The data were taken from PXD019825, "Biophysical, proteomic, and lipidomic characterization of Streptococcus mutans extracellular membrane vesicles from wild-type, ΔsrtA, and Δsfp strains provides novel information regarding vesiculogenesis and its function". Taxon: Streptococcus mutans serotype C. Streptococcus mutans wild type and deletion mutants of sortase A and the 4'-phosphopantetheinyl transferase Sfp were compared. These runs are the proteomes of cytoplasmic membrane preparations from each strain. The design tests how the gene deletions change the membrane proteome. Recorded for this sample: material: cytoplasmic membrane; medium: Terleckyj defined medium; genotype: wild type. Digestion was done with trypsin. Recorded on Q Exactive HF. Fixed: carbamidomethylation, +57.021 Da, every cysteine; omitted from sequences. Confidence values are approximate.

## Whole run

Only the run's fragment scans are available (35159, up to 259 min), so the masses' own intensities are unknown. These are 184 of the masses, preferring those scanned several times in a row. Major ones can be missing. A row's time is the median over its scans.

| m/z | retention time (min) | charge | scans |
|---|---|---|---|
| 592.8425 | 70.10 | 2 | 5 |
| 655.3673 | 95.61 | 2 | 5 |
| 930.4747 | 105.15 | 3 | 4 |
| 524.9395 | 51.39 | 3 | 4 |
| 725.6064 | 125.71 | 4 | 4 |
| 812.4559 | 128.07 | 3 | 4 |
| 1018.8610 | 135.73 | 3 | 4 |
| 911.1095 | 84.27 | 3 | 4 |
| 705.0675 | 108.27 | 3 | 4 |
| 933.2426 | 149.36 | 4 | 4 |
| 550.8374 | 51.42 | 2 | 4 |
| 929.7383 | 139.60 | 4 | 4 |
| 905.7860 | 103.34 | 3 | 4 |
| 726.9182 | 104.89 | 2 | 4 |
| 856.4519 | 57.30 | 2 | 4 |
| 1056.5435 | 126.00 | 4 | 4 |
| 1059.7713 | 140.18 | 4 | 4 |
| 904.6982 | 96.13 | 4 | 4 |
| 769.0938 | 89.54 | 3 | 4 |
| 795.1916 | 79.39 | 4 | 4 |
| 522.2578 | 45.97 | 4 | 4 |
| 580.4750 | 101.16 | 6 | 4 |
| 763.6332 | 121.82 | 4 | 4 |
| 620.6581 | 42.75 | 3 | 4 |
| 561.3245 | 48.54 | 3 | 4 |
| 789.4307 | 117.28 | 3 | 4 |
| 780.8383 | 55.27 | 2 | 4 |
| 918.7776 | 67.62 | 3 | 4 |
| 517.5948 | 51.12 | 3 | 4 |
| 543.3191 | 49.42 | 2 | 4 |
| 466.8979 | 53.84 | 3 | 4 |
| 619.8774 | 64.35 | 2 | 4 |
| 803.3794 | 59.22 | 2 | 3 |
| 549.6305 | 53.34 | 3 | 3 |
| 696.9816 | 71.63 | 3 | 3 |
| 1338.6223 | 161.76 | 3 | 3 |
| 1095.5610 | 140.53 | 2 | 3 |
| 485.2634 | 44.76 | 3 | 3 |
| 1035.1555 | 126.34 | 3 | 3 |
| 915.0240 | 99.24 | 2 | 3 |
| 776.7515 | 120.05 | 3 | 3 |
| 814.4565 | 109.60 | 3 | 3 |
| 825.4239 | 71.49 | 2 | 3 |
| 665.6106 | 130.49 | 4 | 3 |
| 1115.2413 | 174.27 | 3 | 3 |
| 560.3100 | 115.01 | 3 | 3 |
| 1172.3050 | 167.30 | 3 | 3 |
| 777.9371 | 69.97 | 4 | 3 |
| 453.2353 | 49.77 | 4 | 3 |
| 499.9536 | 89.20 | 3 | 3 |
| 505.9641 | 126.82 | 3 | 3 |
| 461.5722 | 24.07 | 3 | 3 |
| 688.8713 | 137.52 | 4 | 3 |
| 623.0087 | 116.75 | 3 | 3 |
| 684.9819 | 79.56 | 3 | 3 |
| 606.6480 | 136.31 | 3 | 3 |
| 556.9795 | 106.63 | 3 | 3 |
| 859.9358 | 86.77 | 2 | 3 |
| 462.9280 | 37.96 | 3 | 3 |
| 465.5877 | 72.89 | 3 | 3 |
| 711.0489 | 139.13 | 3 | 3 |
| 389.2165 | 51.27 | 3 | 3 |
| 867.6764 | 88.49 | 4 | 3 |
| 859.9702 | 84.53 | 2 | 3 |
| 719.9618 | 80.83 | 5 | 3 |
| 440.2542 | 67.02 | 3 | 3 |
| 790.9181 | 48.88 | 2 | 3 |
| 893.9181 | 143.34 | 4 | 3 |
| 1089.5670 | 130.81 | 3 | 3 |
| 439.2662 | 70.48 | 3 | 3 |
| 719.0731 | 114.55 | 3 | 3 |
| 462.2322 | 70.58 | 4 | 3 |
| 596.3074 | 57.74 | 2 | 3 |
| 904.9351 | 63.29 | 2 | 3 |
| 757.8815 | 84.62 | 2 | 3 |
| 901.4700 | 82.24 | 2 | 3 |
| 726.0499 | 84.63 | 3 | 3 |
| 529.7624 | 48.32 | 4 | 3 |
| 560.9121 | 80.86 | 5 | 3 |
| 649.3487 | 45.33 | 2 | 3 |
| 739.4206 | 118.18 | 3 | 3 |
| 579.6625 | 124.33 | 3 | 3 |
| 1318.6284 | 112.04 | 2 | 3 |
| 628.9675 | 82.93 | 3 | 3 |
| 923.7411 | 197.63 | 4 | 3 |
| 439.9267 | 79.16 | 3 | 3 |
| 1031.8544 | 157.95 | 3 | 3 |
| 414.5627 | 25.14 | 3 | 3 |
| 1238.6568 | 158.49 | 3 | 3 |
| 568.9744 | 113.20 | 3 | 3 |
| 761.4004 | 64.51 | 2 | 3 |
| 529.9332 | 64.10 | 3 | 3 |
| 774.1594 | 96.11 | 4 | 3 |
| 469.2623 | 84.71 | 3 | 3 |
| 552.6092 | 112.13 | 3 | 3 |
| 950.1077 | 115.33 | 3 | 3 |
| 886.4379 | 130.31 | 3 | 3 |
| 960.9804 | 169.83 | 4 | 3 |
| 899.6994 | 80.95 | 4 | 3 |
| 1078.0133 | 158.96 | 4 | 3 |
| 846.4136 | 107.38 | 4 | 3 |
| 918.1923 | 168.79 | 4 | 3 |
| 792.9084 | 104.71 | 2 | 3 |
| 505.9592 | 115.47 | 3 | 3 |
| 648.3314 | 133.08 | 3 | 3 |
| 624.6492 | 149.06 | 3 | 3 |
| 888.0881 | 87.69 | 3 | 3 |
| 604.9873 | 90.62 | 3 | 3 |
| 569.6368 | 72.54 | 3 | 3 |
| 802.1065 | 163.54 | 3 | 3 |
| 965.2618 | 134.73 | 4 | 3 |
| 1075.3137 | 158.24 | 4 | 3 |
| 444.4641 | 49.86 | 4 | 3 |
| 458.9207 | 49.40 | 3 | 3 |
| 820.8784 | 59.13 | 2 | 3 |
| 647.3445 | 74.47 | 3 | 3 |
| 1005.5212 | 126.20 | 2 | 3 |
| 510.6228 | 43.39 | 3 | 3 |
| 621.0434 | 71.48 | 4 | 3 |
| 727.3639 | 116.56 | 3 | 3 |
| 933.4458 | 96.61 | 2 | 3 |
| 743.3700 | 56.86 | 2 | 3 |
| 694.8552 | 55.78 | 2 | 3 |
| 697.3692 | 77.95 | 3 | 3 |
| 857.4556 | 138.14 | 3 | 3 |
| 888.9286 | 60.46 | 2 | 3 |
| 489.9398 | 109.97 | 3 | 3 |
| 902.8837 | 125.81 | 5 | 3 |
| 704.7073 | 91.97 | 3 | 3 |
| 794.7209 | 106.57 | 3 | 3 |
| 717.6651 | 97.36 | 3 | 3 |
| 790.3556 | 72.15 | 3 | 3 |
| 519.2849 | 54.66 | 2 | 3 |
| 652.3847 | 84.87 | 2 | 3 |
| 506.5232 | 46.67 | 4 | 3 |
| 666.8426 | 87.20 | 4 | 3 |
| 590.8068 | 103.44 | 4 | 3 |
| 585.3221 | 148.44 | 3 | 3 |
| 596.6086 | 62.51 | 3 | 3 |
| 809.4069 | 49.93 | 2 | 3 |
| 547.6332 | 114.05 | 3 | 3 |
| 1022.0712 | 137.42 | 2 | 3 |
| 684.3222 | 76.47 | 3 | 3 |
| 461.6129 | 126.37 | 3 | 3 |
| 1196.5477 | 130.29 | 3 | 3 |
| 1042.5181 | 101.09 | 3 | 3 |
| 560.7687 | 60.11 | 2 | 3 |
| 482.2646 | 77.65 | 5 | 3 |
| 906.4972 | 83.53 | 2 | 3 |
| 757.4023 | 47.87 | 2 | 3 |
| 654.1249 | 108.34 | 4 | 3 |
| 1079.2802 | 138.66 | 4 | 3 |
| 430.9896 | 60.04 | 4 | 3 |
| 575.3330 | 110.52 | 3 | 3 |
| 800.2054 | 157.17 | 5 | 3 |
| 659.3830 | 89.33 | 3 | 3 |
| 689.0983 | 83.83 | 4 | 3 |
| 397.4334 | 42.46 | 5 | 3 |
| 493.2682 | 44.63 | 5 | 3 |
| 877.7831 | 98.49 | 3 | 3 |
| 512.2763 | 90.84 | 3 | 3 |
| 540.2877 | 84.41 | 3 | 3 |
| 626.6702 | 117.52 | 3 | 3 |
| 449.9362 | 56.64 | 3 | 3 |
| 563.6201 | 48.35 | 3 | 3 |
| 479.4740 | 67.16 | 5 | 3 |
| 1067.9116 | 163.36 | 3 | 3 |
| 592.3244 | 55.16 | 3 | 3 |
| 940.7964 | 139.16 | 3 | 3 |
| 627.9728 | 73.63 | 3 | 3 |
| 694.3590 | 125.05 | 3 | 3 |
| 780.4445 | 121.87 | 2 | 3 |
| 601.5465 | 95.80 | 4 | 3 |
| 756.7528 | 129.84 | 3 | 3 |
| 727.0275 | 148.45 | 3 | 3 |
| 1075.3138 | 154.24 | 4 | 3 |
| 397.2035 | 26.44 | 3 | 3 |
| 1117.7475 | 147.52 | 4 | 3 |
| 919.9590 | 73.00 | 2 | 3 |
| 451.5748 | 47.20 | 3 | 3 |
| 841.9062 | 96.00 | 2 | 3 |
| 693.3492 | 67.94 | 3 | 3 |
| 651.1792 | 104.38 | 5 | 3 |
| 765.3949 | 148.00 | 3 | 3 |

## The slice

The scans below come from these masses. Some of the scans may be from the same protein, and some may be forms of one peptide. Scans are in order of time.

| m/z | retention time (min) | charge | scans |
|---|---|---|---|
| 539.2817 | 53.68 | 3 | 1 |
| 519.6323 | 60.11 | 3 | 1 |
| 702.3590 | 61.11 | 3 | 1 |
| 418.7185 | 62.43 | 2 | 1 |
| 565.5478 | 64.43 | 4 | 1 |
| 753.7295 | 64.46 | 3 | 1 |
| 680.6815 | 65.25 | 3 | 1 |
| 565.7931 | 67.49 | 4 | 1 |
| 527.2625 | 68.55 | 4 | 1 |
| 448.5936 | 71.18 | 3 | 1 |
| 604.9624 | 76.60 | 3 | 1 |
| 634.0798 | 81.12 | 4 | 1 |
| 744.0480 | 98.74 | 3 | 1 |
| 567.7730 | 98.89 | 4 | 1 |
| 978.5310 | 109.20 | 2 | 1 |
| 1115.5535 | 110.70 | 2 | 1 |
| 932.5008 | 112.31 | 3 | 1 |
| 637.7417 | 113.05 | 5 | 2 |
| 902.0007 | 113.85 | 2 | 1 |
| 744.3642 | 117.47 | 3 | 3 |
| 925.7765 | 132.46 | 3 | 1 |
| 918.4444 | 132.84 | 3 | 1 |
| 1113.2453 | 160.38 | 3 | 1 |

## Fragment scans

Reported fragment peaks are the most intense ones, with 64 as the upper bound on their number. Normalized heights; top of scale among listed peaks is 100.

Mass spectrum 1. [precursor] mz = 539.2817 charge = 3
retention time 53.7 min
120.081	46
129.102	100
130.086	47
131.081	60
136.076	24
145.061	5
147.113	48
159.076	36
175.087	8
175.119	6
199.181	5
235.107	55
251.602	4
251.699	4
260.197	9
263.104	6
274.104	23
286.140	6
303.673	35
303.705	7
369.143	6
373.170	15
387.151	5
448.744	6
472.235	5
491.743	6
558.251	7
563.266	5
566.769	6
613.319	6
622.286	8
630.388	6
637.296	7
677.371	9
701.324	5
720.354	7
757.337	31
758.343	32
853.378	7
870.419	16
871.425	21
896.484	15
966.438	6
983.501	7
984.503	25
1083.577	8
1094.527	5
Candidate peptides:
- DFKDTLHEEQLIK, probability 0.99
Matched peaks: 120.08 (Imm-F), 129.10 (y(1)-H2O+), 130.09 (y(1)-NH3+), 147.11 (y(1)+), 235.11 (a(2)+), 260.20 (y(2)+), 263.10 (b(2)+), 369.14 (internal EEQ-H2O), 387.15 (internal EEQ), 448.74 (y(7)++), 558.25 (b(9)++), 613.32 (y(10)++), 622.29 (b(10)++), 630.39 (y(5)+), 677.37 (y(11)++), 720.35 (b(6)+), 896.48 (y(7)+)

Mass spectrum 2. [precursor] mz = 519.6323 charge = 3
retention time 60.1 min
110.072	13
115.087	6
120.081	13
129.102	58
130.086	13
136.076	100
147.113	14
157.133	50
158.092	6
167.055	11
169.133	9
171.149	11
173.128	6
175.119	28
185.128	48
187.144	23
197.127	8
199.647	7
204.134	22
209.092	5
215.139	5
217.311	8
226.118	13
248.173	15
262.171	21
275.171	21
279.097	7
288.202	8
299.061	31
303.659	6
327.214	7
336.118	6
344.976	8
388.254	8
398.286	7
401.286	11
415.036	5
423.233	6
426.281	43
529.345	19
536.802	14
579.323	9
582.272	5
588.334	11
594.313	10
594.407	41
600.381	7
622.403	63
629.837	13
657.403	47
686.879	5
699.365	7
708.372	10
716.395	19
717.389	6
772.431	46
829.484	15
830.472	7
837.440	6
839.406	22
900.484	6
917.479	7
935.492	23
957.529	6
Candidate peptides:
- GRIVPVYDGAQILR, probability 0.90
Matched peaks: 136.08 (Imm-Y), 158.09 (y(1)-NH3+), 169.13 (internal VP-CO), 175.12 (y(1)+), 197.13 (internal VP), 262.17 (b(5)++), 279.10 (internal YD), 288.20 (y(2)+), 327.21 (b(3)+), 336.12 (internal YDG), 398.29 (a(4)+), 401.29 (y(3)+), 426.28 (b(4)+), 529.35 (y(4)+), 594.41 (a(6)+), 600.38 (y(5)+), 622.40 (b(6)+), 657.40 (y(6)+), 772.43 (y(7)+), 900.48 (b(8)+), 917.48 (y(8)-H2O+), 935.49 (y(8)+)

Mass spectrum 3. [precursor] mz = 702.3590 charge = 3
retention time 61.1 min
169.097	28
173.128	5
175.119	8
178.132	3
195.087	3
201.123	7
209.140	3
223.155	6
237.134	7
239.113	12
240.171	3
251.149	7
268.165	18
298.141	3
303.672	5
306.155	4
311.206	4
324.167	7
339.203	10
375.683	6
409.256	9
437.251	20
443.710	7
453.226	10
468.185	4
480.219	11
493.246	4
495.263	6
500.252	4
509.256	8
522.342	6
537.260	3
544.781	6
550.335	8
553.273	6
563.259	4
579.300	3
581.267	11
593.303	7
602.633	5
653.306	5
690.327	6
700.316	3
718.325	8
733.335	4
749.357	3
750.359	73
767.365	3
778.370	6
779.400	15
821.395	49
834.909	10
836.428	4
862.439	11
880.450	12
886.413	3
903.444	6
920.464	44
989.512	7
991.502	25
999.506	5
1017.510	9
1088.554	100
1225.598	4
Candidate peptides:
- ISVHINDTHPAVAPAEFMR, probability 0.99
Matched peaks: 169.10 (internal PA), 173.13 (a(2)+), 175.12 (y(1)+), 201.12 (b(2)+), 209.14 (internal VH-CO), 223.16 (internal HI-CO), 237.13 (internal VH), 239.11 (internal TH), 251.15 (internal HI), 268.17 (internal PAV), 298.14 (internal PAE), 306.16 (y(2)+), 324.17 (internal SVH), 339.20 (internal PAVA), 375.68 (y(6)++), 409.26 (a(4)+), 437.25 (b(4)+), 453.23 (y(3)+), 468.19 (internal NDTH), 480.22 (internal HIND), 500.25 (b(9)-H2O++), 509.26 (b(9)++), 522.34 (a(5)+), 544.78 (y(10)++), 550.34 (b(5)+), 593.30 (b(11)++), 602.63 (y(16)+++), 653.31 (y(5)+), 733.34 (y(6)-NH3+), 750.36 (y(6)+), 778.37 (y(14)++), 779.40 (b(7)+), 821.40 (y(7)+), 834.91 (y(15)++), 862.44 (b(8)-H2O+), 880.45 (b(8)+), 903.44 (y(16)++), 920.46 (y(8)+), 989.51 (a(9)+), 991.50 (y(9)+), 999.51 (b(9)-H2O+), 1017.51 (b(9)+), 1088.55 (y(10)+)

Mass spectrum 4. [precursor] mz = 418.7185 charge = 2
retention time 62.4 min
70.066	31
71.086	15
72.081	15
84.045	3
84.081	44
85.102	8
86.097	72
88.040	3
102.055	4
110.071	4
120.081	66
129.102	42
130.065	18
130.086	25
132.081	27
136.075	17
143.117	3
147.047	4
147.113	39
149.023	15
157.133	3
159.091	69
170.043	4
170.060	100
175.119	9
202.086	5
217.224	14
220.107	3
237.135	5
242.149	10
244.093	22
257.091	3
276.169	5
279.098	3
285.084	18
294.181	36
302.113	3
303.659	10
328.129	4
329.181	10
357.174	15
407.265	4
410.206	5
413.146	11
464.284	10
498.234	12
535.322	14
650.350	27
Candidate peptides:
- WDAGLFK, probability 0.99
Matched peaks: 84.08 (Imm-K-NH3), 86.10 (Imm-L/I), 88.04 (Imm-D), 120.08 (Imm-F), 129.10 (y(1)-H2O+), 130.09 (y(1)-NH3+), 147.11 (y(1)+), 159.09 (Imm-W), 242.15 (internal AGL), 244.09 (internal DAG), 276.17 (y(2)-H2O+), 294.18 (y(2)+), 302.11 (b(2)+), 357.17 (internal DAGL), 407.27 (y(3)+), 410.21 (prec-NH3++), 464.28 (y(4)+), 535.32 (y(5)+), 650.35 (y(6)+)

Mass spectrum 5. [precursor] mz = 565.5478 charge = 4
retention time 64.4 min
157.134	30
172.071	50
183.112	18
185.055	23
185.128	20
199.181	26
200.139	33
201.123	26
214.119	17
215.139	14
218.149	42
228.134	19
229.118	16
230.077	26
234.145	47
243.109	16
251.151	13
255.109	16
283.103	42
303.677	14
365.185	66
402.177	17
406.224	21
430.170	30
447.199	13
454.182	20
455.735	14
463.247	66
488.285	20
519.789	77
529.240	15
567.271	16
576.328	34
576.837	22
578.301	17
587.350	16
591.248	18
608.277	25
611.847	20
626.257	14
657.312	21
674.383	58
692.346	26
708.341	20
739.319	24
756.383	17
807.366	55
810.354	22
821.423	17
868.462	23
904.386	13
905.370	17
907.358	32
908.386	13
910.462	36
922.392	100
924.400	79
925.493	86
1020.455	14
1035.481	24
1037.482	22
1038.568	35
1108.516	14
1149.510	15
Candidate peptides:
- DNQIHMANLAIIGGHSVNGVAK, probability 0.99
Matched peaks: 157.13 (internal LA-CO), 185.13 (internal LA), 200.14 (y(2)-H2O+), 201.12 (y(2)-NH3+), 214.12 (internal VN), 218.15 (y(2)+), 228.13 (internal NL), 230.08 (b(2)+), 251.15 (internal IH), 406.22 (y(8)++), 454.18 (internal HMAN), 463.25 (y(10)++), 488.29 (y(5)+), 519.79 (y(11)++), 576.33 (y(12)++), 587.35 (y(6)+), 591.25 (b(5)-NH3+), 608.28 (b(5)+), 611.85 (y(13)++), 674.38 (y(7)+), 739.32 (b(6)+), 810.35 (b(7)+), 868.46 (y(9)+), 924.40 (b(8)+), 1020.46 (b(9)-NH3+), 1037.48 (b(9)+), 1038.57 (y(11)+), 1108.52 (b(10)+)
Apparently also in the isolation window: GNAGFVNLDDNNVMSK, charge 3, m/z 565.60; its peaks: 172.07 (b(2)+), 234.15 (y(2)+), 243.11 (b(3)+), 365.19 (y(3)+), 447.20 (b(5)+), 807.37 (y(7)+), 922.39 (y(8)+), 1035.48 (y(9)+)

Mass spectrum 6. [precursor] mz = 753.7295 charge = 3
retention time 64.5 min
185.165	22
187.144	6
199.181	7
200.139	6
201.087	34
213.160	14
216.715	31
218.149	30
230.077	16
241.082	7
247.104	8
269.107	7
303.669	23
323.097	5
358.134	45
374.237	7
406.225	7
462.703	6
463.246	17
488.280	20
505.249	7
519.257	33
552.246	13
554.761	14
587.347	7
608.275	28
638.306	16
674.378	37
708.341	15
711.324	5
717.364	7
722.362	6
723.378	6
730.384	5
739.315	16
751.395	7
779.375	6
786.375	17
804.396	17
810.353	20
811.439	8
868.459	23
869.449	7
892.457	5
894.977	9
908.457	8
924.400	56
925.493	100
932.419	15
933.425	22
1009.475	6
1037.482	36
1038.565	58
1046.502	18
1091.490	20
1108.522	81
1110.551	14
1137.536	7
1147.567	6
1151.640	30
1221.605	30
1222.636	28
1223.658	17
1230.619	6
Same neutral mass as scan 5, at another charge and at about the same time. Recurring here: scan 5's y(2)+, y(5)+, y(6)+, y(7)+, y(8)++, y(9)+, y(10)++ and y(11)+.
Candidate peptides:
- DNQIHMANLAIIGGHSVNGVAK, probability 0.99
Matched peaks: 200.14 (y(2)-H2O+), 218.15 (y(2)+), 230.08 (b(2)+), 269.11 (internal HM), 358.13 (b(3)+), 374.24 (y(4)+), 406.23 (y(8)++), 462.70 (b(8)++), 463.25 (y(10)++), 488.28 (y(5)+), 554.76 (b(10)++), 587.35 (y(6)+), 608.28 (b(5)+), 674.38 (y(7)+), 711.32 (a(6)+), 739.32 (b(6)+), 810.35 (b(7)+), 811.44 (y(8)+), 868.46 (y(9)+), 894.98 (y(18)++), 908.46 (y(10)-NH3+), 924.40 (b(8)+), 925.49 (y(10)+), 1037.48 (b(9)+), 1038.57 (y(11)+), 1091.49 (b(10)-NH3+), 1108.52 (b(10)+), 1151.64 (y(12)+), 1221.61 (b(11)+)

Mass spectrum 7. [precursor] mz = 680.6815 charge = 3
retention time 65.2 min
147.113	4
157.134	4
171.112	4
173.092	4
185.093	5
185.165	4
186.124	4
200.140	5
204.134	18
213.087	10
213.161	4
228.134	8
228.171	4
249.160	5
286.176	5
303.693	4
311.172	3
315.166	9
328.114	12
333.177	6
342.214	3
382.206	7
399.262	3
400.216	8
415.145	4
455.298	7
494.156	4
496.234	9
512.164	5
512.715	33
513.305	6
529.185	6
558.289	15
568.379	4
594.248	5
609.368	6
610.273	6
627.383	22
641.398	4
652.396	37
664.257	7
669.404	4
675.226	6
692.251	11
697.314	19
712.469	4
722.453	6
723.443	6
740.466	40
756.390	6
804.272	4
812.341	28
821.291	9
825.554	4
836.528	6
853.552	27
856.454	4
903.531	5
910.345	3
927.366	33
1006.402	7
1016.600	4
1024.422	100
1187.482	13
Candidate peptides:
- VKNITAILYPDDSNYEGK, probability 0.99
Matched peaks: 147.11 (y(1)+), 173.09 (internal TA), 185.09 (internal PD-CO), 186.12 (y(2)-H2O+), 200.14 (internal NI-CO), 204.13 (y(2)+), 213.09 (internal PD), 228.13 (internal NI), 228.17 (b(2)+), 286.18 (internal ITA), 315.17 (y(3)-H2O+), 328.11 (internal PDD), 333.18 (y(3)+), 342.21 (b(3)+), 399.26 (internal ITAI), 400.22 (internal NITA), 415.15 (internal PDDS), 455.30 (b(4)+), 496.23 (y(4)+), 512.72 (y(9)++), 529.19 (internal PDDSN), 594.25 (y(10)++), 609.37 (b(6)-H2O+), 627.38 (b(6)+), 692.25 (internal PDDSNY), 697.31 (y(6)+), 712.47 (a(7)+), 722.45 (b(7)-H2O+), 723.44 (b(7)-NH3+), 740.47 (b(7)+), 812.34 (y(7)+), 825.55 (a(8)+), 836.53 (b(8)-NH3+), 853.55 (b(8)+), 910.35 (y(8)-NH3+), 927.37 (y(8)+), 1006.40 (y(9)-H2O+), 1024.42 (y(9)+), 1187.48 (y(10)+)

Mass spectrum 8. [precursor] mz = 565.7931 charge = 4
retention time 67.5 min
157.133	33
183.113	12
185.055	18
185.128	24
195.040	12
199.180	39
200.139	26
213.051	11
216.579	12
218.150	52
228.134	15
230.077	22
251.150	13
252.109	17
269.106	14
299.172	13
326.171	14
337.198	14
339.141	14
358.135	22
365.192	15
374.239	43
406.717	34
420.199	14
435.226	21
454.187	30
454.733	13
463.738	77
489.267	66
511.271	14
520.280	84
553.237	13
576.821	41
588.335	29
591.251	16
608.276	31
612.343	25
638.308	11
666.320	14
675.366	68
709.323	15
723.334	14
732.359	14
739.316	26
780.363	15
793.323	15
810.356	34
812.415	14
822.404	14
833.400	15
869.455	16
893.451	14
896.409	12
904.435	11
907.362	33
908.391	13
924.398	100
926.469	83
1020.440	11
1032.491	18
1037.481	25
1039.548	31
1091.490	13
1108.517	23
Compared with scan 6, the neutral mass is about 0.98 Da heavier. Shared peaks include scan 6's b(5)+, b(6)+, b(7)+, b(8)+, b(9)+, b(10)+, y(2)+ and y(4)+. Shifted by that mass, divided by the ion's charge: scan 6's y(5)+ to 489.27, y(6)+ to 588.34, y(7)+ to 675.37, y(8)++ to 406.72, y(9)+ to 869.46.
Candidate peptides:
- DNQIHMANLAIIGGHSVN[+0.9840]GVAK, probability 0.99
Matched peaks: 157.13 (internal LA-CO), 185.13 (internal LA), 200.14 (y(2)-H2O+), 213.05 (b(2)-NH3+), 218.15 (y(2)+), 228.13 (internal NL), 230.08 (b(2)+), 251.15 (internal IH), 252.11 (internal GGH), 269.11 (internal HM), 299.17 (internal ANL), 339.14 (internal GGHS), 358.14 (b(3)+), 365.19 (internal IGGH), 374.24 (y(4)+), 406.72 (y(8)++), 435.23 (y(9)++), 454.19 (b(4)-NH3+), 454.73 (y(10)-H2O++), 463.74 (y(10)++), 489.27 (y(5)+), 511.27 (y(11)-H2O++), 520.28 (y(11)++), 576.82 (y(12)++), 588.34 (y(6)+), 591.25 (b(5)-NH3+), 608.28 (b(5)+), 612.34 (y(13)++), 675.37 (y(7)+), 739.32 (b(6)+), 793.32 (b(7)-NH3+), 810.36 (b(7)+), 869.46 (y(9)+), 896.41 (a(8)+), 907.36 (b(8)-NH3+), 924.40 (b(8)+), 926.47 (y(10)+), 1037.48 (b(9)+), 1039.55 (y(11)+), 1091.49 (b(10)-NH3+), 1108.52 (b(10)+)

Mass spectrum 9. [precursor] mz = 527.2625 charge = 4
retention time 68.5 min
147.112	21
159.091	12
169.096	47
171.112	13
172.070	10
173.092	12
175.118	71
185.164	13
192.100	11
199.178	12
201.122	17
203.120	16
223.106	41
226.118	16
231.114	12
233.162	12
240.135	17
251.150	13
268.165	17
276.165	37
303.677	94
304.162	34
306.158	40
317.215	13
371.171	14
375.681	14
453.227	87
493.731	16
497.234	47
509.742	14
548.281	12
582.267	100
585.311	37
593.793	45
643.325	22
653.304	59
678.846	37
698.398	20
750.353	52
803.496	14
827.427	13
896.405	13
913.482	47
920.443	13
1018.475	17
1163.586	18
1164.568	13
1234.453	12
Compared with scan 3, this peptide measures about 0.97 Da heavier. The peaks in common include scan 3's b(2)+, y(1)+, y(2)+, y(3)+, y(5)+, y(6)+ and y(6)++. Moved by the same mass, divided by the ion's charge: that scan's b(11)++ to 593.79.
Candidate peptides:
- ISVHIN[+0.9840]DTHPAVAPAEFMR, probability 0.85
- something else, probability 0.15
Matched peaks: 169.10 (internal PA), 171.11 (internal AV), 175.12 (y(1)+), 201.12 (b(2)+), 240.14 (internal APA), 251.15 (internal HI), 268.17 (internal PAV), 306.16 (y(2)+), 375.68 (y(6)++), 453.23 (y(3)+), 582.27 (y(4)+), 593.79 (b(11)++), 643.33 (b(12)++), 653.30 (y(5)+), 678.85 (b(13)++), 750.35 (y(6)+)

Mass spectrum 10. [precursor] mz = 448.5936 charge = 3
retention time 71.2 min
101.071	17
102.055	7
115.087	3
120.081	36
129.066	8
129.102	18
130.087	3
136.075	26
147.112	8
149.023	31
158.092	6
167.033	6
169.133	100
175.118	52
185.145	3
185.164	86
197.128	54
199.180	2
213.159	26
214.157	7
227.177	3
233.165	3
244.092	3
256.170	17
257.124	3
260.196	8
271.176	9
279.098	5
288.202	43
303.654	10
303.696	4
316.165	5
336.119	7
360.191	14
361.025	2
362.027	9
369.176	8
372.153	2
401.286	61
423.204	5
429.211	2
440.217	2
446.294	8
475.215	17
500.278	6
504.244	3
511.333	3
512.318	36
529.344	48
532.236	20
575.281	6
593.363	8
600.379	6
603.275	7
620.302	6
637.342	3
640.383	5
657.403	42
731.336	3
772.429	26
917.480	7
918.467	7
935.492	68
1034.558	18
Against scan 2, this peptide measures about 213.12 Da lighter. The peaks in common include scan 2's y(1)+, y(2)+, y(3)+, y(4)+, y(5)+, y(6)+, y(7)+ and y(8)+. Moved by the same mass: scan 2's b(4)+ to 213.16 (b(2)+ here).
Candidate peptides:
- IVPVYDGAQILR, probability 0.99
Matched peaks: 101.07 (Imm-Q), 129.07 (internal GA), 136.08 (Imm-Y), 158.09 (y(1)-NH3+), 169.13 (internal VP-CO), 175.12 (y(1)+), 185.16 (a(2)+), 197.13 (internal VP), 199.18 (internal IL-CO), 213.16 (b(2)+), 227.18 (internal IL), 244.09 (internal DGA), 257.12 (internal GAQ), 271.18 (y(2)-NH3+), 279.10 (internal YD), 288.20 (y(2)+), 336.12 (internal YDG), 360.19 (internal PVY), 372.15 (internal DGAQ), 401.29 (y(3)+), 475.22 (internal PVYD), 511.33 (y(4)-H2O+), 512.32 (y(4)-NH3+), 529.34 (y(4)+), 532.24 (internal PVYDG), 600.38 (y(5)+), 603.28 (internal PVYDGA), 657.40 (y(6)+), 772.43 (y(7)+), 917.48 (y(8)-H2O+), 918.47 (y(8)-NH3+), 935.49 (y(8)+), 1034.56 (y(9)+)

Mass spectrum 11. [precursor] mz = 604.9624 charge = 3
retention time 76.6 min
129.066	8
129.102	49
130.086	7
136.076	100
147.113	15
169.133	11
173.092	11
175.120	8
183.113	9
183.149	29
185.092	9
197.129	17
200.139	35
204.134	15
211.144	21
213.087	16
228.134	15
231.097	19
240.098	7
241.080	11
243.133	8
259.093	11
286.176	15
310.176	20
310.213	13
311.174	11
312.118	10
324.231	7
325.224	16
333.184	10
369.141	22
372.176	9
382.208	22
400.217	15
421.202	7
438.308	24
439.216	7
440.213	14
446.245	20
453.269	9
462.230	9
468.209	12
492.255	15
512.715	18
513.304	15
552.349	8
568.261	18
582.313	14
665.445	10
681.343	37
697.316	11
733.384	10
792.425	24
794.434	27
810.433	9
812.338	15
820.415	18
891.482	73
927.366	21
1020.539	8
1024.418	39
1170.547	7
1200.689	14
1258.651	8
Compared with scan 7, this peptide measures about 227.16 Da lighter. Shared peaks include scan 7's y(1)+, y(2)+, y(6)+, y(7)+, y(8)+, y(9)+ and y(9)++. Moved by the same mass: scan 7's b(4)+ to 228.13 (b(2)+ here), b(6)+ to 400.22 (b(4)+ here), b(7)+ to 513.30 (b(5)+ here).
Candidate peptides:
- NITAILYPDDSNYEGK, probability 0.99
Matched peaks: 129.10 (y(1)-H2O+), 130.09 (y(1)-NH3+), 136.08 (Imm-Y), 147.11 (y(1)+), 200.14 (a(2)+), 204.13 (y(2)+), 228.13 (b(2)+), 286.18 (internal ITA), 311.17 (b(3)-H2O+), 382.21 (b(4)-H2O+), 400.22 (b(4)+), 512.72 (y(9)++), 513.30 (b(5)+), 697.32 (y(6)+), 812.34 (y(7)+), 927.37 (y(8)+), 1024.42 (y(9)+)

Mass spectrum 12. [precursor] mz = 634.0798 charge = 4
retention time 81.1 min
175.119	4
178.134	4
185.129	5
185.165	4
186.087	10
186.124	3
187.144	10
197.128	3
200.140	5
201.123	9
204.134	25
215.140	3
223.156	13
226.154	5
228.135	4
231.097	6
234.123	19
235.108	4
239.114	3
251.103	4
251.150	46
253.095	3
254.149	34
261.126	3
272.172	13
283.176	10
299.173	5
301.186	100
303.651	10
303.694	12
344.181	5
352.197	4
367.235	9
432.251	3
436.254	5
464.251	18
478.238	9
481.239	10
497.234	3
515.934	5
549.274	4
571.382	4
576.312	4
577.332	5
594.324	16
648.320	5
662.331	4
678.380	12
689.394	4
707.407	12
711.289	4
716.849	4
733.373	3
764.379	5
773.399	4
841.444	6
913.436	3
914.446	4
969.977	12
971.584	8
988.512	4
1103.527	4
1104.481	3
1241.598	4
Candidate peptides:
- LHTELLKEDTLHDFYTLYPGK, probability 0.99
Matched peaks: 186.12 (y(2)-H2O+), 187.14 (internal TL-CO), 197.13 (internal TL-H2O), 204.13 (y(2)+), 215.14 (internal TL), 223.16 (a(2)+), 231.10 (internal TE), 239.11 (internal HT), 251.15 (b(2)+), 253.10 (internal HD), 283.18 (y(3)-H2O+), 301.19 (y(3)+), 344.18 (internal TEL), 352.20 (b(3)+), 464.25 (y(4)+), 481.24 (b(4)+), 515.93 (b(13)+++), 576.31 (b(5)-H2O+), 577.33 (y(5)+), 594.32 (b(5)+), 678.38 (y(6)+), 689.39 (b(6)-H2O+), 707.41 (b(6)+), 773.40 (b(13)++), 841.44 (y(7)+), 969.98 (b(16)-H2O++), 988.51 (y(8)+)

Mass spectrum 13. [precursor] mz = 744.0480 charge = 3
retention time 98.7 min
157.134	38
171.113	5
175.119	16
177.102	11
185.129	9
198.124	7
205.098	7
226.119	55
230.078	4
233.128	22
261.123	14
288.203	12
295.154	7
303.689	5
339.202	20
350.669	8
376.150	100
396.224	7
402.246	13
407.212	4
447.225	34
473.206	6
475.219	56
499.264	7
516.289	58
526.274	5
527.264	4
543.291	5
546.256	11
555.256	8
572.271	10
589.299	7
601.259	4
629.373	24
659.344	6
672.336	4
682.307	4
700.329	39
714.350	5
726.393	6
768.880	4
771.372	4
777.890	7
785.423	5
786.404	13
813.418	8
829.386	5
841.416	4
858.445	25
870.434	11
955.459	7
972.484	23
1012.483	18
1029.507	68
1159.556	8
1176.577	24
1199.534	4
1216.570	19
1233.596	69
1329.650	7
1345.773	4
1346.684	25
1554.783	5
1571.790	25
Candidate peptides:
- AIPYDVPQIGFGNDNINNLR, probability 0.99
Matched peaks: 157.13 (a(2)+), 171.11 (internal IG), 175.12 (y(1)+), 177.10 (internal GF-CO), 185.13 (b(2)+), 198.12 (internal PQ-CO), 205.10 (internal GF), 226.12 (internal PQ), 230.08 (internal ND), 233.13 (internal PY-CO), 261.12 (internal PY), 288.20 (y(2)+), 339.20 (internal PQI), 376.15 (internal PYD), 396.22 (internal PQIG), 402.25 (y(3)+), 475.22 (internal PYDV), 499.26 (y(4)-NH3+), 516.29 (y(4)+), 543.29 (internal PQIGF), 572.27 (internal PYDVP), 629.37 (y(5)+), 659.34 (b(6)+), 700.33 (internal PYDVPQ), 726.39 (y(6)-NH3+), 777.89 (y(14)-NH3++), 786.40 (y(14)++), 841.42 (y(7)-NH3+), 858.45 (y(7)+), 955.46 (y(8)-NH3+), 972.48 (y(8)+), 1012.48 (y(9)-NH3+), 1029.51 (y(9)+), 1159.56 (y(10)-NH3+), 1176.58 (y(10)+), 1216.57 (y(11)-NH3+), 1233.60 (y(11)+), 1329.65 (y(12)-NH3+), 1346.68 (y(12)+), 1571.79 (y(14)+)

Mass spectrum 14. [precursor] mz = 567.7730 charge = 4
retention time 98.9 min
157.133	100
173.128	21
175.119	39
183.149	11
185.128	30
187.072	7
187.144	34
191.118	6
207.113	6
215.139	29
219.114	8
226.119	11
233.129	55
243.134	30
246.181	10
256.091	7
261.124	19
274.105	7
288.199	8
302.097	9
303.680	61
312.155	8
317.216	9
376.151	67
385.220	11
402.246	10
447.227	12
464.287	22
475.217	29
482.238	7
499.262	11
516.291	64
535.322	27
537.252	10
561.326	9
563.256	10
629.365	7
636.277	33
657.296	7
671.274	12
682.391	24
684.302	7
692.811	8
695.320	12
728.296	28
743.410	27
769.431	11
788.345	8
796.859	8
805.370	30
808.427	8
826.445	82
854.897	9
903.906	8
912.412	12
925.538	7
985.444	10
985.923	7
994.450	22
Relative to scan 13, this peptide measures about 37.94 Da heavier. Recurring here: that scan's b(2)+, y(1)+, y(2)+, y(3)+, y(4)+ and y(5)+. Shifted by that mass, divided by the ion's charge: that scan's y(14)++ to 805.37.
Candidate peptides:
- AIPYDVPQIGFGNDNINNLR with a calcium ion in place of two protons (+37.947 Da); the site is not settled, probability 0.90
Matched peaks: 157.13 (a(2)+), 175.12 (y(1)+), 185.13 (b(2)+), 288.20 (y(2)+), 312.16 (internal DVP), 376.15 (internal PYD), 385.22 (y(3)-NH3+), 402.25 (y(3)+), 475.22 (internal PYDV), 499.26 (y(4)-NH3+), 516.29 (y(4)+), 629.37 (y(5)+), 636.28 (y(11)++), 684.30 (y(12)-NH3++), 692.81 (y(12)++), 743.41 (y(6)+), 796.86 (y(14)-NH3++), 805.37 (y(14)++), 854.90 (y(15)++), 903.91 (y(16)-NH3++), 912.41 (y(16)++), 985.44 (y(17)-NH3++)

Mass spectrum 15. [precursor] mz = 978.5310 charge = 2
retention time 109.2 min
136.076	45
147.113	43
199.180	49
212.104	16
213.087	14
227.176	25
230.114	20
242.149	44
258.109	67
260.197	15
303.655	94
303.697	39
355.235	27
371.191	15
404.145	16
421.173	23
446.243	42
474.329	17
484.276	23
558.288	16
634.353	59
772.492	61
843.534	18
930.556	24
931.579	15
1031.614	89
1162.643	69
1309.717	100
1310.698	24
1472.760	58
Candidate peptides:
- LIQEYFMTSAGLQTIIK, probability 0.99
Matched peaks: 136.08 (Imm-Y), 147.11 (y(1)+), 199.18 (a(2)+), 212.10 (internal QT-H2O), 227.18 (b(2)+), 230.11 (internal QT), 242.15 (internal IQ), 258.11 (internal QE), 260.20 (y(2)+), 355.24 (b(3)+), 371.19 (internal IQE), 421.17 (internal QEY), 474.33 (y(4)+), 484.28 (b(4)+), 772.49 (y(7)+), 843.53 (y(8)+), 930.56 (y(9)+), 1031.61 (y(10)+), 1162.64 (y(11)+), 1309.72 (y(12)+)

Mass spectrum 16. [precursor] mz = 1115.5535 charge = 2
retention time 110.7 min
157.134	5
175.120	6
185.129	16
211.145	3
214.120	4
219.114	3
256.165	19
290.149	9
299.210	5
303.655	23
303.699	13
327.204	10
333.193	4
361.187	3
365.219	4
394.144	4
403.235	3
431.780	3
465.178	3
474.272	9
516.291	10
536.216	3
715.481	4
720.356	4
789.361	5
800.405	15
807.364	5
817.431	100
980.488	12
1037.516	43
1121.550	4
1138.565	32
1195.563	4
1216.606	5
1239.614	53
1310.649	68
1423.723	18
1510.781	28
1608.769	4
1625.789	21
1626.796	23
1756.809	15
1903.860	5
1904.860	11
Candidate peptides:
- LAAAFMDSLATTGYPGFGNGLR, probability 0.99
Matched peaks: 157.13 (a(2)+), 175.12 (y(1)+), 185.13 (b(2)+), 214.12 (internal AAA), 219.11 (internal AF), 256.17 (b(3)+), 290.15 (internal AAF), 299.21 (a(4)+), 327.20 (b(4)+), 361.19 (internal AAAF), 394.14 (internal FMD), 465.18 (internal AFMD), 474.27 (b(5)+), 516.29 (y(5)+), 789.36 (b(8)-H2O+), 800.41 (y(8)-NH3+), 807.36 (b(8)+), 817.43 (y(8)+), 980.49 (y(9)+), 1037.52 (y(10)+), 1121.55 (y(11)-NH3+), 1138.57 (y(11)+), 1239.61 (y(12)+), 1310.65 (y(13)+), 1423.72 (y(14)+), 1510.78 (y(15)+), 1608.77 (y(16)-NH3+), 1625.79 (y(16)+), 1626.80 (y(16)+ isotope), 1756.81 (y(17)+)

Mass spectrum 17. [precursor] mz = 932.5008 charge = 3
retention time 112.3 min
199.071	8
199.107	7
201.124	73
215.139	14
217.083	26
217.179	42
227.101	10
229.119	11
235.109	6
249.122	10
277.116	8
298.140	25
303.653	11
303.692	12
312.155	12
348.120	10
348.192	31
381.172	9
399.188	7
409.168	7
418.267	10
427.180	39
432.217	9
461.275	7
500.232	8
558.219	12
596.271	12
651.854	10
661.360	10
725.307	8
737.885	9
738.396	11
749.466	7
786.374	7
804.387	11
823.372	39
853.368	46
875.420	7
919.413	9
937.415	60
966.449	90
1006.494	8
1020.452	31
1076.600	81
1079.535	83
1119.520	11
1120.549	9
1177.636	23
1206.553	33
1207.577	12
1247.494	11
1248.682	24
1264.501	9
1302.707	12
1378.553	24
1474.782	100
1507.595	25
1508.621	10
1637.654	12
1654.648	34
Candidate peptides:
- DTLHEEQLIKIPEATPTELFASLAK with an M+1 precursor, probability 0.99
Matched peaks: 199.07 (b(2)-H2O+), 199.11 (internal TP), 201.12 (y(2)-NH3+), 215.14 (internal TL), 217.08 (b(2)+), 227.10 (internal PE), 298.14 (internal PEA), 312.16 (b(3)-H2O+), 399.19 (internal PEAT), 418.27 (y(4)+), 427.18 (b(7)++), 500.23 (internal EEQL), 596.27 (b(5)+), 651.85 (b(11)-H2O++), 725.31 (b(6)+), 737.89 (y(14)++), 749.47 (y(7)+), 853.37 (b(7)+), 966.45 (b(8)+), 1076.60 (y(10)+), 1079.54 (b(9)+), 1177.64 (y(11)+), 1248.68 (y(12)+), 1302.71 (b(11)-H2O+), 1474.78 (y(14)+)

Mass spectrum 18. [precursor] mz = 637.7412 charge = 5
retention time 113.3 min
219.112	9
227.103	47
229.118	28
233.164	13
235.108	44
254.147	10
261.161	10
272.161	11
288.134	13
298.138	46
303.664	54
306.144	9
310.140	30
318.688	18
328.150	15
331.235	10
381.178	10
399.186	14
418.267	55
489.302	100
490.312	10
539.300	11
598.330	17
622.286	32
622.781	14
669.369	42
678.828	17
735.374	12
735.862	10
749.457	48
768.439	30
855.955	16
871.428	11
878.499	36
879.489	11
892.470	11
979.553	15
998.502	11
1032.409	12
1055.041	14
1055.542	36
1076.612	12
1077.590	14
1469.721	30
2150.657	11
Candidate peptides:
- DFKDTLHEEQLIKIPEATPTELFASLAK, probability 0.90
Matched peaks: 219.11 (internal FA), 227.10 (internal PE), 233.16 (internal LF-CO), 235.11 (a(2)+), 261.16 (internal LF), 272.16 (internal ASL), 288.13 (internal FAS-H2O), 298.14 (internal PEA), 306.14 (internal FAS), 310.14 (internal PTE-H2O), 318.69 (y(6)++), 328.15 (internal PTE), 331.24 (y(3)+), 399.19 (internal PEAT), 418.27 (y(4)+), 489.30 (y(5)+), 622.29 (b(10)++), 678.83 (b(11)++), 735.37 (b(12)++), 749.46 (y(7)+), 855.96 (b(14)++), 878.50 (y(8)+), 979.55 (y(9)+), 1055.04 (b(18)++), 1076.61 (y(10)+), 1469.72 (b(12)+)

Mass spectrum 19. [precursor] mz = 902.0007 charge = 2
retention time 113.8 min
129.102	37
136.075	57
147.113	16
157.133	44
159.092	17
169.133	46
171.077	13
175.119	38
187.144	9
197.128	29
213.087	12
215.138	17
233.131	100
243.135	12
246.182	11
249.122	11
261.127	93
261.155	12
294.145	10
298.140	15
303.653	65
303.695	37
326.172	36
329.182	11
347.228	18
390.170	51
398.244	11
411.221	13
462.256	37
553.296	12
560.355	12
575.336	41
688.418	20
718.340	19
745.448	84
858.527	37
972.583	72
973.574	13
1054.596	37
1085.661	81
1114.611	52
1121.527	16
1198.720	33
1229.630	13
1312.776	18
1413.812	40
Candidate peptides:
- M[+15.9949]LETNLLNLGILDTVK, probability 0.99
Matched peaks: 129.10 (y(1)-H2O+), 147.11 (y(1)+), 197.13 (b(2)-CH4SO+), 215.14 (internal LE-CO), 233.13 (a(2)+), 243.14 (internal LE), 246.18 (y(2)+), 261.13 (b(2)+), 326.17 (b(3)-CH4SO+), 329.18 (internal TNL), 347.23 (y(3)+), 390.17 (b(3)+), 462.26 (y(4)+), 575.34 (y(5)+), 688.42 (y(6)+), 718.34 (b(6)+), 745.45 (y(7)+), 858.53 (y(8)+), 972.58 (y(9)+), 1085.66 (y(10)+), 1198.72 (y(11)+), 1312.78 (y(12)+), 1413.81 (y(13)+)

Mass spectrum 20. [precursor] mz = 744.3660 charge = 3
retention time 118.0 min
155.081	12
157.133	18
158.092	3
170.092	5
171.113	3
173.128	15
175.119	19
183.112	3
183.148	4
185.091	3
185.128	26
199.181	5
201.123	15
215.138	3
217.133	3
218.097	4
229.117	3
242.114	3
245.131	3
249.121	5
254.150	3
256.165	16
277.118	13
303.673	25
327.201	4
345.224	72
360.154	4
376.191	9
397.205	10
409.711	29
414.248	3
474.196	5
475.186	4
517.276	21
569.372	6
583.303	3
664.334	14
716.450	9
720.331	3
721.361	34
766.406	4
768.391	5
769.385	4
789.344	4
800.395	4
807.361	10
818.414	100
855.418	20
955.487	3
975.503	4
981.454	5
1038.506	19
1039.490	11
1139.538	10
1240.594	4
Against scan 16, the neutral mass is about 0.98 Da heavier. Recurring here: scan 16's b(2)+, b(3)+, b(4)+, b(8)+ and y(1)+. Shifted by that mass: that scan's y(5)+ to 517.28, y(8)+ to 818.41, y(10)+ to 1038.51, y(11)+ to 1139.54, y(12)+ to 1240.59.
Candidate peptides:
- LAAAFMDSLATTGYPGFGN[+0.9840]GLR, probability 0.98
Matched peaks: 155.08 (internal PG), 157.13 (a(2)+), 158.09 (y(1)-NH3+), 171.11 (internal GL), 173.13 (internal SL-CO), 175.12 (y(1)+), 183.11 (internal SL-H2O), 185.13 (b(2)+), 201.12 (internal SL), 256.17 (b(3)+), 327.20 (b(4)+), 345.22 (y(3)+), 409.71 (y(8)++), 474.20 (internal PGFGN[+0.9840]), 517.28 (y(5)+), 664.33 (y(6)+), 720.33 (b(7)+), 721.36 (y(7)+), 807.36 (b(8)+), 818.41 (y(8)+), 1038.51 (y(10)+), 1139.54 (y(11)+), 1240.59 (y(12)+)

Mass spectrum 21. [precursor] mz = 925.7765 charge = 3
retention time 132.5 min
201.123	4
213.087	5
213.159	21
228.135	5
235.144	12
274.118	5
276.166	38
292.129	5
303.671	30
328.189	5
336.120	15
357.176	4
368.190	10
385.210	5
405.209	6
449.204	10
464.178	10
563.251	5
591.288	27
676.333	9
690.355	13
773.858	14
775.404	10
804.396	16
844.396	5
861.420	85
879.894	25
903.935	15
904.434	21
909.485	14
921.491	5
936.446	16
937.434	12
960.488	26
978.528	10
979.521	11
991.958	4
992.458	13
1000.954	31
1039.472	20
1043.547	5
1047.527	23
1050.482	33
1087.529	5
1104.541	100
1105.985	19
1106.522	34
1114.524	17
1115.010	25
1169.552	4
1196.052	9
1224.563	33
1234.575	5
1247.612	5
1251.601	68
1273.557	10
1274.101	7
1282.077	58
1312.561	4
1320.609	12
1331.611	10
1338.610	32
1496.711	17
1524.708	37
Candidate peptides:
- IVDGYQVELPDSWFGSVGNVWETR with a sodium ion in place of a proton (+21.982 Da) (unlocalised), probability 0.90
Matched peaks: 213.16 (b(2)+), 228.14 (internal QV), 274.12 (internal SW), 276.17 (y(2)+), 292.13 (internal YQ), 328.19 (b(3)+), 336.12 (internal DGY), 357.18 (internal QVE), 385.21 (b(4)+), 405.21 (y(3)+), 464.18 (internal DGYQ), 591.29 (y(4)+), 676.33 (b(6)+), 690.36 (y(5)+), 775.40 (b(7)+), 804.40 (y(6)+), 844.40 (y(7)-NH3+), 861.42 (y(7)+), 879.89 (y(15)++), 904.43 (b(8)+), 936.45 (y(16)++), 960.49 (y(8)+), 991.96 (y(17)-H2O++), 992.46 (y(17)-NH3++), 1000.95 (y(17)++), 1047.53 (y(9)+), 1050.48 (y(18)++), 1087.53 (y(10)-NH3+), 1104.54 (y(10)+), 1114.52 (y(19)++), 1196.05 (y(20)++), 1224.56 (y(21)++), 1234.58 (b(11)-NH3+), 1251.60 (b(11)+), 1273.56 (y(22)-NH3++), 1282.08 (y(22)++), 1320.61 (b(12)-H2O+), 1331.61 (y(23)++), 1338.61 (b(12)+), 1524.71 (b(13)+)

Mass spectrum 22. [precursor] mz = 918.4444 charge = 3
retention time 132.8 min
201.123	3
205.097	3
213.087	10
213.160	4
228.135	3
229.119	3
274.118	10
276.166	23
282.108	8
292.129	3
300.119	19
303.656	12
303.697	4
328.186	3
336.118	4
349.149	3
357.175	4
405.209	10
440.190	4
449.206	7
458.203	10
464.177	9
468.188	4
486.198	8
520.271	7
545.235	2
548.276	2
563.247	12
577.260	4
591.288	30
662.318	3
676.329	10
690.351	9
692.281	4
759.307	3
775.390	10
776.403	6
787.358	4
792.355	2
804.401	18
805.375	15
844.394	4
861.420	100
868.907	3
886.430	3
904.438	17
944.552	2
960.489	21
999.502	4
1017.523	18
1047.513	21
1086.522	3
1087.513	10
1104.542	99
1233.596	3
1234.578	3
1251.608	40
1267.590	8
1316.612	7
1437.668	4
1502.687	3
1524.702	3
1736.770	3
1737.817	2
Relative to scan 21, the neutral mass is about 22.00 Da lighter. Shared peaks include scan 21's y(3)+, y(4)+, y(5)+, y(6)+, y(7)+, y(8)+, y(9)+ and y(10)+. Moved by the same mass, divided by the ion's charge: scan 21's y(15)++ to 868.91.
Candidate peptides:
- IVDGYQVELPDSWFGSVGNVWETR, probability 0.99
Matched peaks: 201.12 (internal VE-CO), 205.10 (internal FG), 213.09 (internal PD), 213.16 (b(2)+), 228.14 (internal QV), 229.12 (internal VE), 274.12 (internal SW), 276.17 (y(2)+), 282.11 (internal PDS-H2O), 292.13 (internal YQ), 300.12 (internal PDS), 328.19 (b(3)+), 336.12 (internal DGY), 349.15 (internal GYQ), 357.18 (internal QVE), 405.21 (y(3)+), 464.18 (internal DGYQ), 486.20 (internal PDSW), 520.27 (a(5)+), 548.28 (b(5)+), 591.29 (y(4)+), 676.33 (b(6)+), 690.35 (y(5)+), 775.39 (b(7)+), 804.40 (y(6)+), 844.39 (y(7)-NH3+), 861.42 (y(7)+), 868.91 (y(15)++), 886.43 (b(8)-H2O+), 904.44 (b(8)+), 960.49 (y(8)+), 999.50 (b(9)-H2O+), 1017.52 (b(9)+), 1047.51 (y(9)+), 1086.52 (y(10)-H2O+), 1087.51 (y(10)-NH3+), 1104.54 (y(10)+), 1233.60 (y(11)-H2O+), 1234.58 (y(11)-NH3+), 1251.61 (y(11)+), 1437.67 (y(12)+), 1524.70 (y(13)+)

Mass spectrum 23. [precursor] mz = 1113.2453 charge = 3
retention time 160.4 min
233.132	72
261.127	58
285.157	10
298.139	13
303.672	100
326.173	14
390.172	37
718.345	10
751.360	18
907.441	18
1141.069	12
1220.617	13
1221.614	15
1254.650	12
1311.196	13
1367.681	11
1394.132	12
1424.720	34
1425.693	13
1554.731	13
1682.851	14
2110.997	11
Against scan 19, this peptide measures about 1534.73 Da heavier. The peaks in common include that scan's b(2)+, b(3)+ and b(6)+.
Candidate peptides:
- M[+15.9949]LETNLLNLGILDTVKEGFAELGVNFEDVK, probability 0.90
Matched peaks: 233.13 (a(2)+), 261.13 (b(2)+), 285.16 (internal NLG), 326.17 (b(3)-CH4SO+), 390.17 (b(3)+), 718.35 (b(6)+), 751.36 (y(6)+), 907.44 (y(8)+), 1220.62 (y(11)+), 1221.61 (y(11)+ isotope), 1367.68 (y(12)+), 1424.72 (y(13)+)

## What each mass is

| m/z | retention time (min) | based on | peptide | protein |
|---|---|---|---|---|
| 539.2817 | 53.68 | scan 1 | DFKDTLHEEQLIK | Alpha-1,4 glucan phosphorylase (A0AAX1K3M9) |
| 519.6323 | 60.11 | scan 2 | GRIVPVYDGAQILR | Alpha-1,4 glucan phosphorylase (A0AAX1K3M9) |
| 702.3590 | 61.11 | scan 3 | ISVHINDTHPAVAPAEFMR | Alpha-1,4 glucan phosphorylase (A0AAX1K3M9) |
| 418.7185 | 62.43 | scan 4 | WDAGLFK | Alpha-1,4 glucan phosphorylase (A0AAX1K3M9) |
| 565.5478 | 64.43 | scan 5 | DNQIHMANLAIIGGHSVNGVAK | Alpha-1,4 glucan phosphorylase (A0AAX1K3M9) |
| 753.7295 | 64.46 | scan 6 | DNQIHMANLAIIGGHSVNGVAK | Alpha-1,4 glucan phosphorylase (A0AAX1K3M9) |
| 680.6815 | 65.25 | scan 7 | VKNITAILYPDDSNYEGK | Alpha-1,4 glucan phosphorylase (A0AAX1K3M9) |
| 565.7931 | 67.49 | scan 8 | DNQIHMANLAIIGGHSVN[+0.9840]GVAK | Alpha-1,4 glucan phosphorylase (A0AAX1K3M9) |
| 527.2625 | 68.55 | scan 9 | ISVHIN[+0.9840]DTHPAVAPAEFMR | Alpha-1,4 glucan phosphorylase (A0AAX1K3M9) |
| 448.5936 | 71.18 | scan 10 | IVPVYDGAQILR | Alpha-1,4 glucan phosphorylase (A0AAX1K3M9) |
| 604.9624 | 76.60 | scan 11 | NITAILYPDDSNYEGK | Alpha-1,4 glucan phosphorylase (A0AAX1K3M9) |
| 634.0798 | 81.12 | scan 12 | LHTELLKEDTLHDFYTLYPGK | Alpha-1,4 glucan phosphorylase (A0AAX1K3M9) |
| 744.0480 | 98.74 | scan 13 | AIPYDVPQIGFGNDNINNLR | Alpha-1,4 glucan phosphorylase (A0AAX1K3M9) |
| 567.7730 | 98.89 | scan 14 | AIPYDVPQIGFGNDNINNLR plus a calcium ion in place of two protons (+37.947 Da), site not determined | Alpha-1,4 glucan phosphorylase (A0AAX1K3M9) |
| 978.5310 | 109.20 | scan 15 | LIQEYFMTSAGLQTIIK | Alpha-1,4 glucan phosphorylase (A0AAX1K3M9) |
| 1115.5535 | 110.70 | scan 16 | LAAAFMDSLATTGYPGFGNGLR | Alpha-1,4 glucan phosphorylase (A0AAX1K3M9) |
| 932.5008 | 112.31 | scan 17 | DTLHEEQLIKIPEATPTELFASLAK with an M+1 precursor | Alpha-1,4 glucan phosphorylase (A0AAX1K3M9) |
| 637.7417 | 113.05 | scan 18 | DFKDTLHEEQLIKIPEATPTELFASLAK | Alpha-1,4 glucan phosphorylase (A0AAX1K3M9) |
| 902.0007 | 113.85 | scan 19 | M[+15.9949]LETNLLNLGILDTVK | Alpha-1,4 glucan phosphorylase (A0AAX1K3M9) |
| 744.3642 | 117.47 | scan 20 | LAAAFMDSLATTGYPGFGN[+0.9840]GLR | Alpha-1,4 glucan phosphorylase (A0AAX1K3M9) |
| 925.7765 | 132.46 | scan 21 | IVDGYQVELPDSWFGSVGNVWETR with a sodium ion in place of a proton (+21.982 Da) (unlocalised) | Alpha-1,4 glucan phosphorylase (A0AAX1K3M9) |
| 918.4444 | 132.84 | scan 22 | IVDGYQVELPDSWFGSVGNVWETR | Alpha-1,4 glucan phosphorylase (A0AAX1K3M9) |
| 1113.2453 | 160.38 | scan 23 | M[+15.9949]LETNLLNLGILDTVKEGFAELGVNFEDVK | Alpha-1,4 glucan phosphorylase (A0AAX1K3M9) |

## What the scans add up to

- Scans 1, 2, 3, 4, 5, 6, 7, 8, 9, 10, 11, 12, 13, 14, 15, 16, 17, 18, 19, 20, 21, 22 and 23: 17 peptides of Alpha-1,4 glucan phosphorylase (IGS65_001035, A0AAX1K3M9). These scans cover residues 11-38, 75-104, 120-141, 151-174, 196-229, 252-269, 273-289, 305-323, 359-365 and 404-446 of its 798 residues.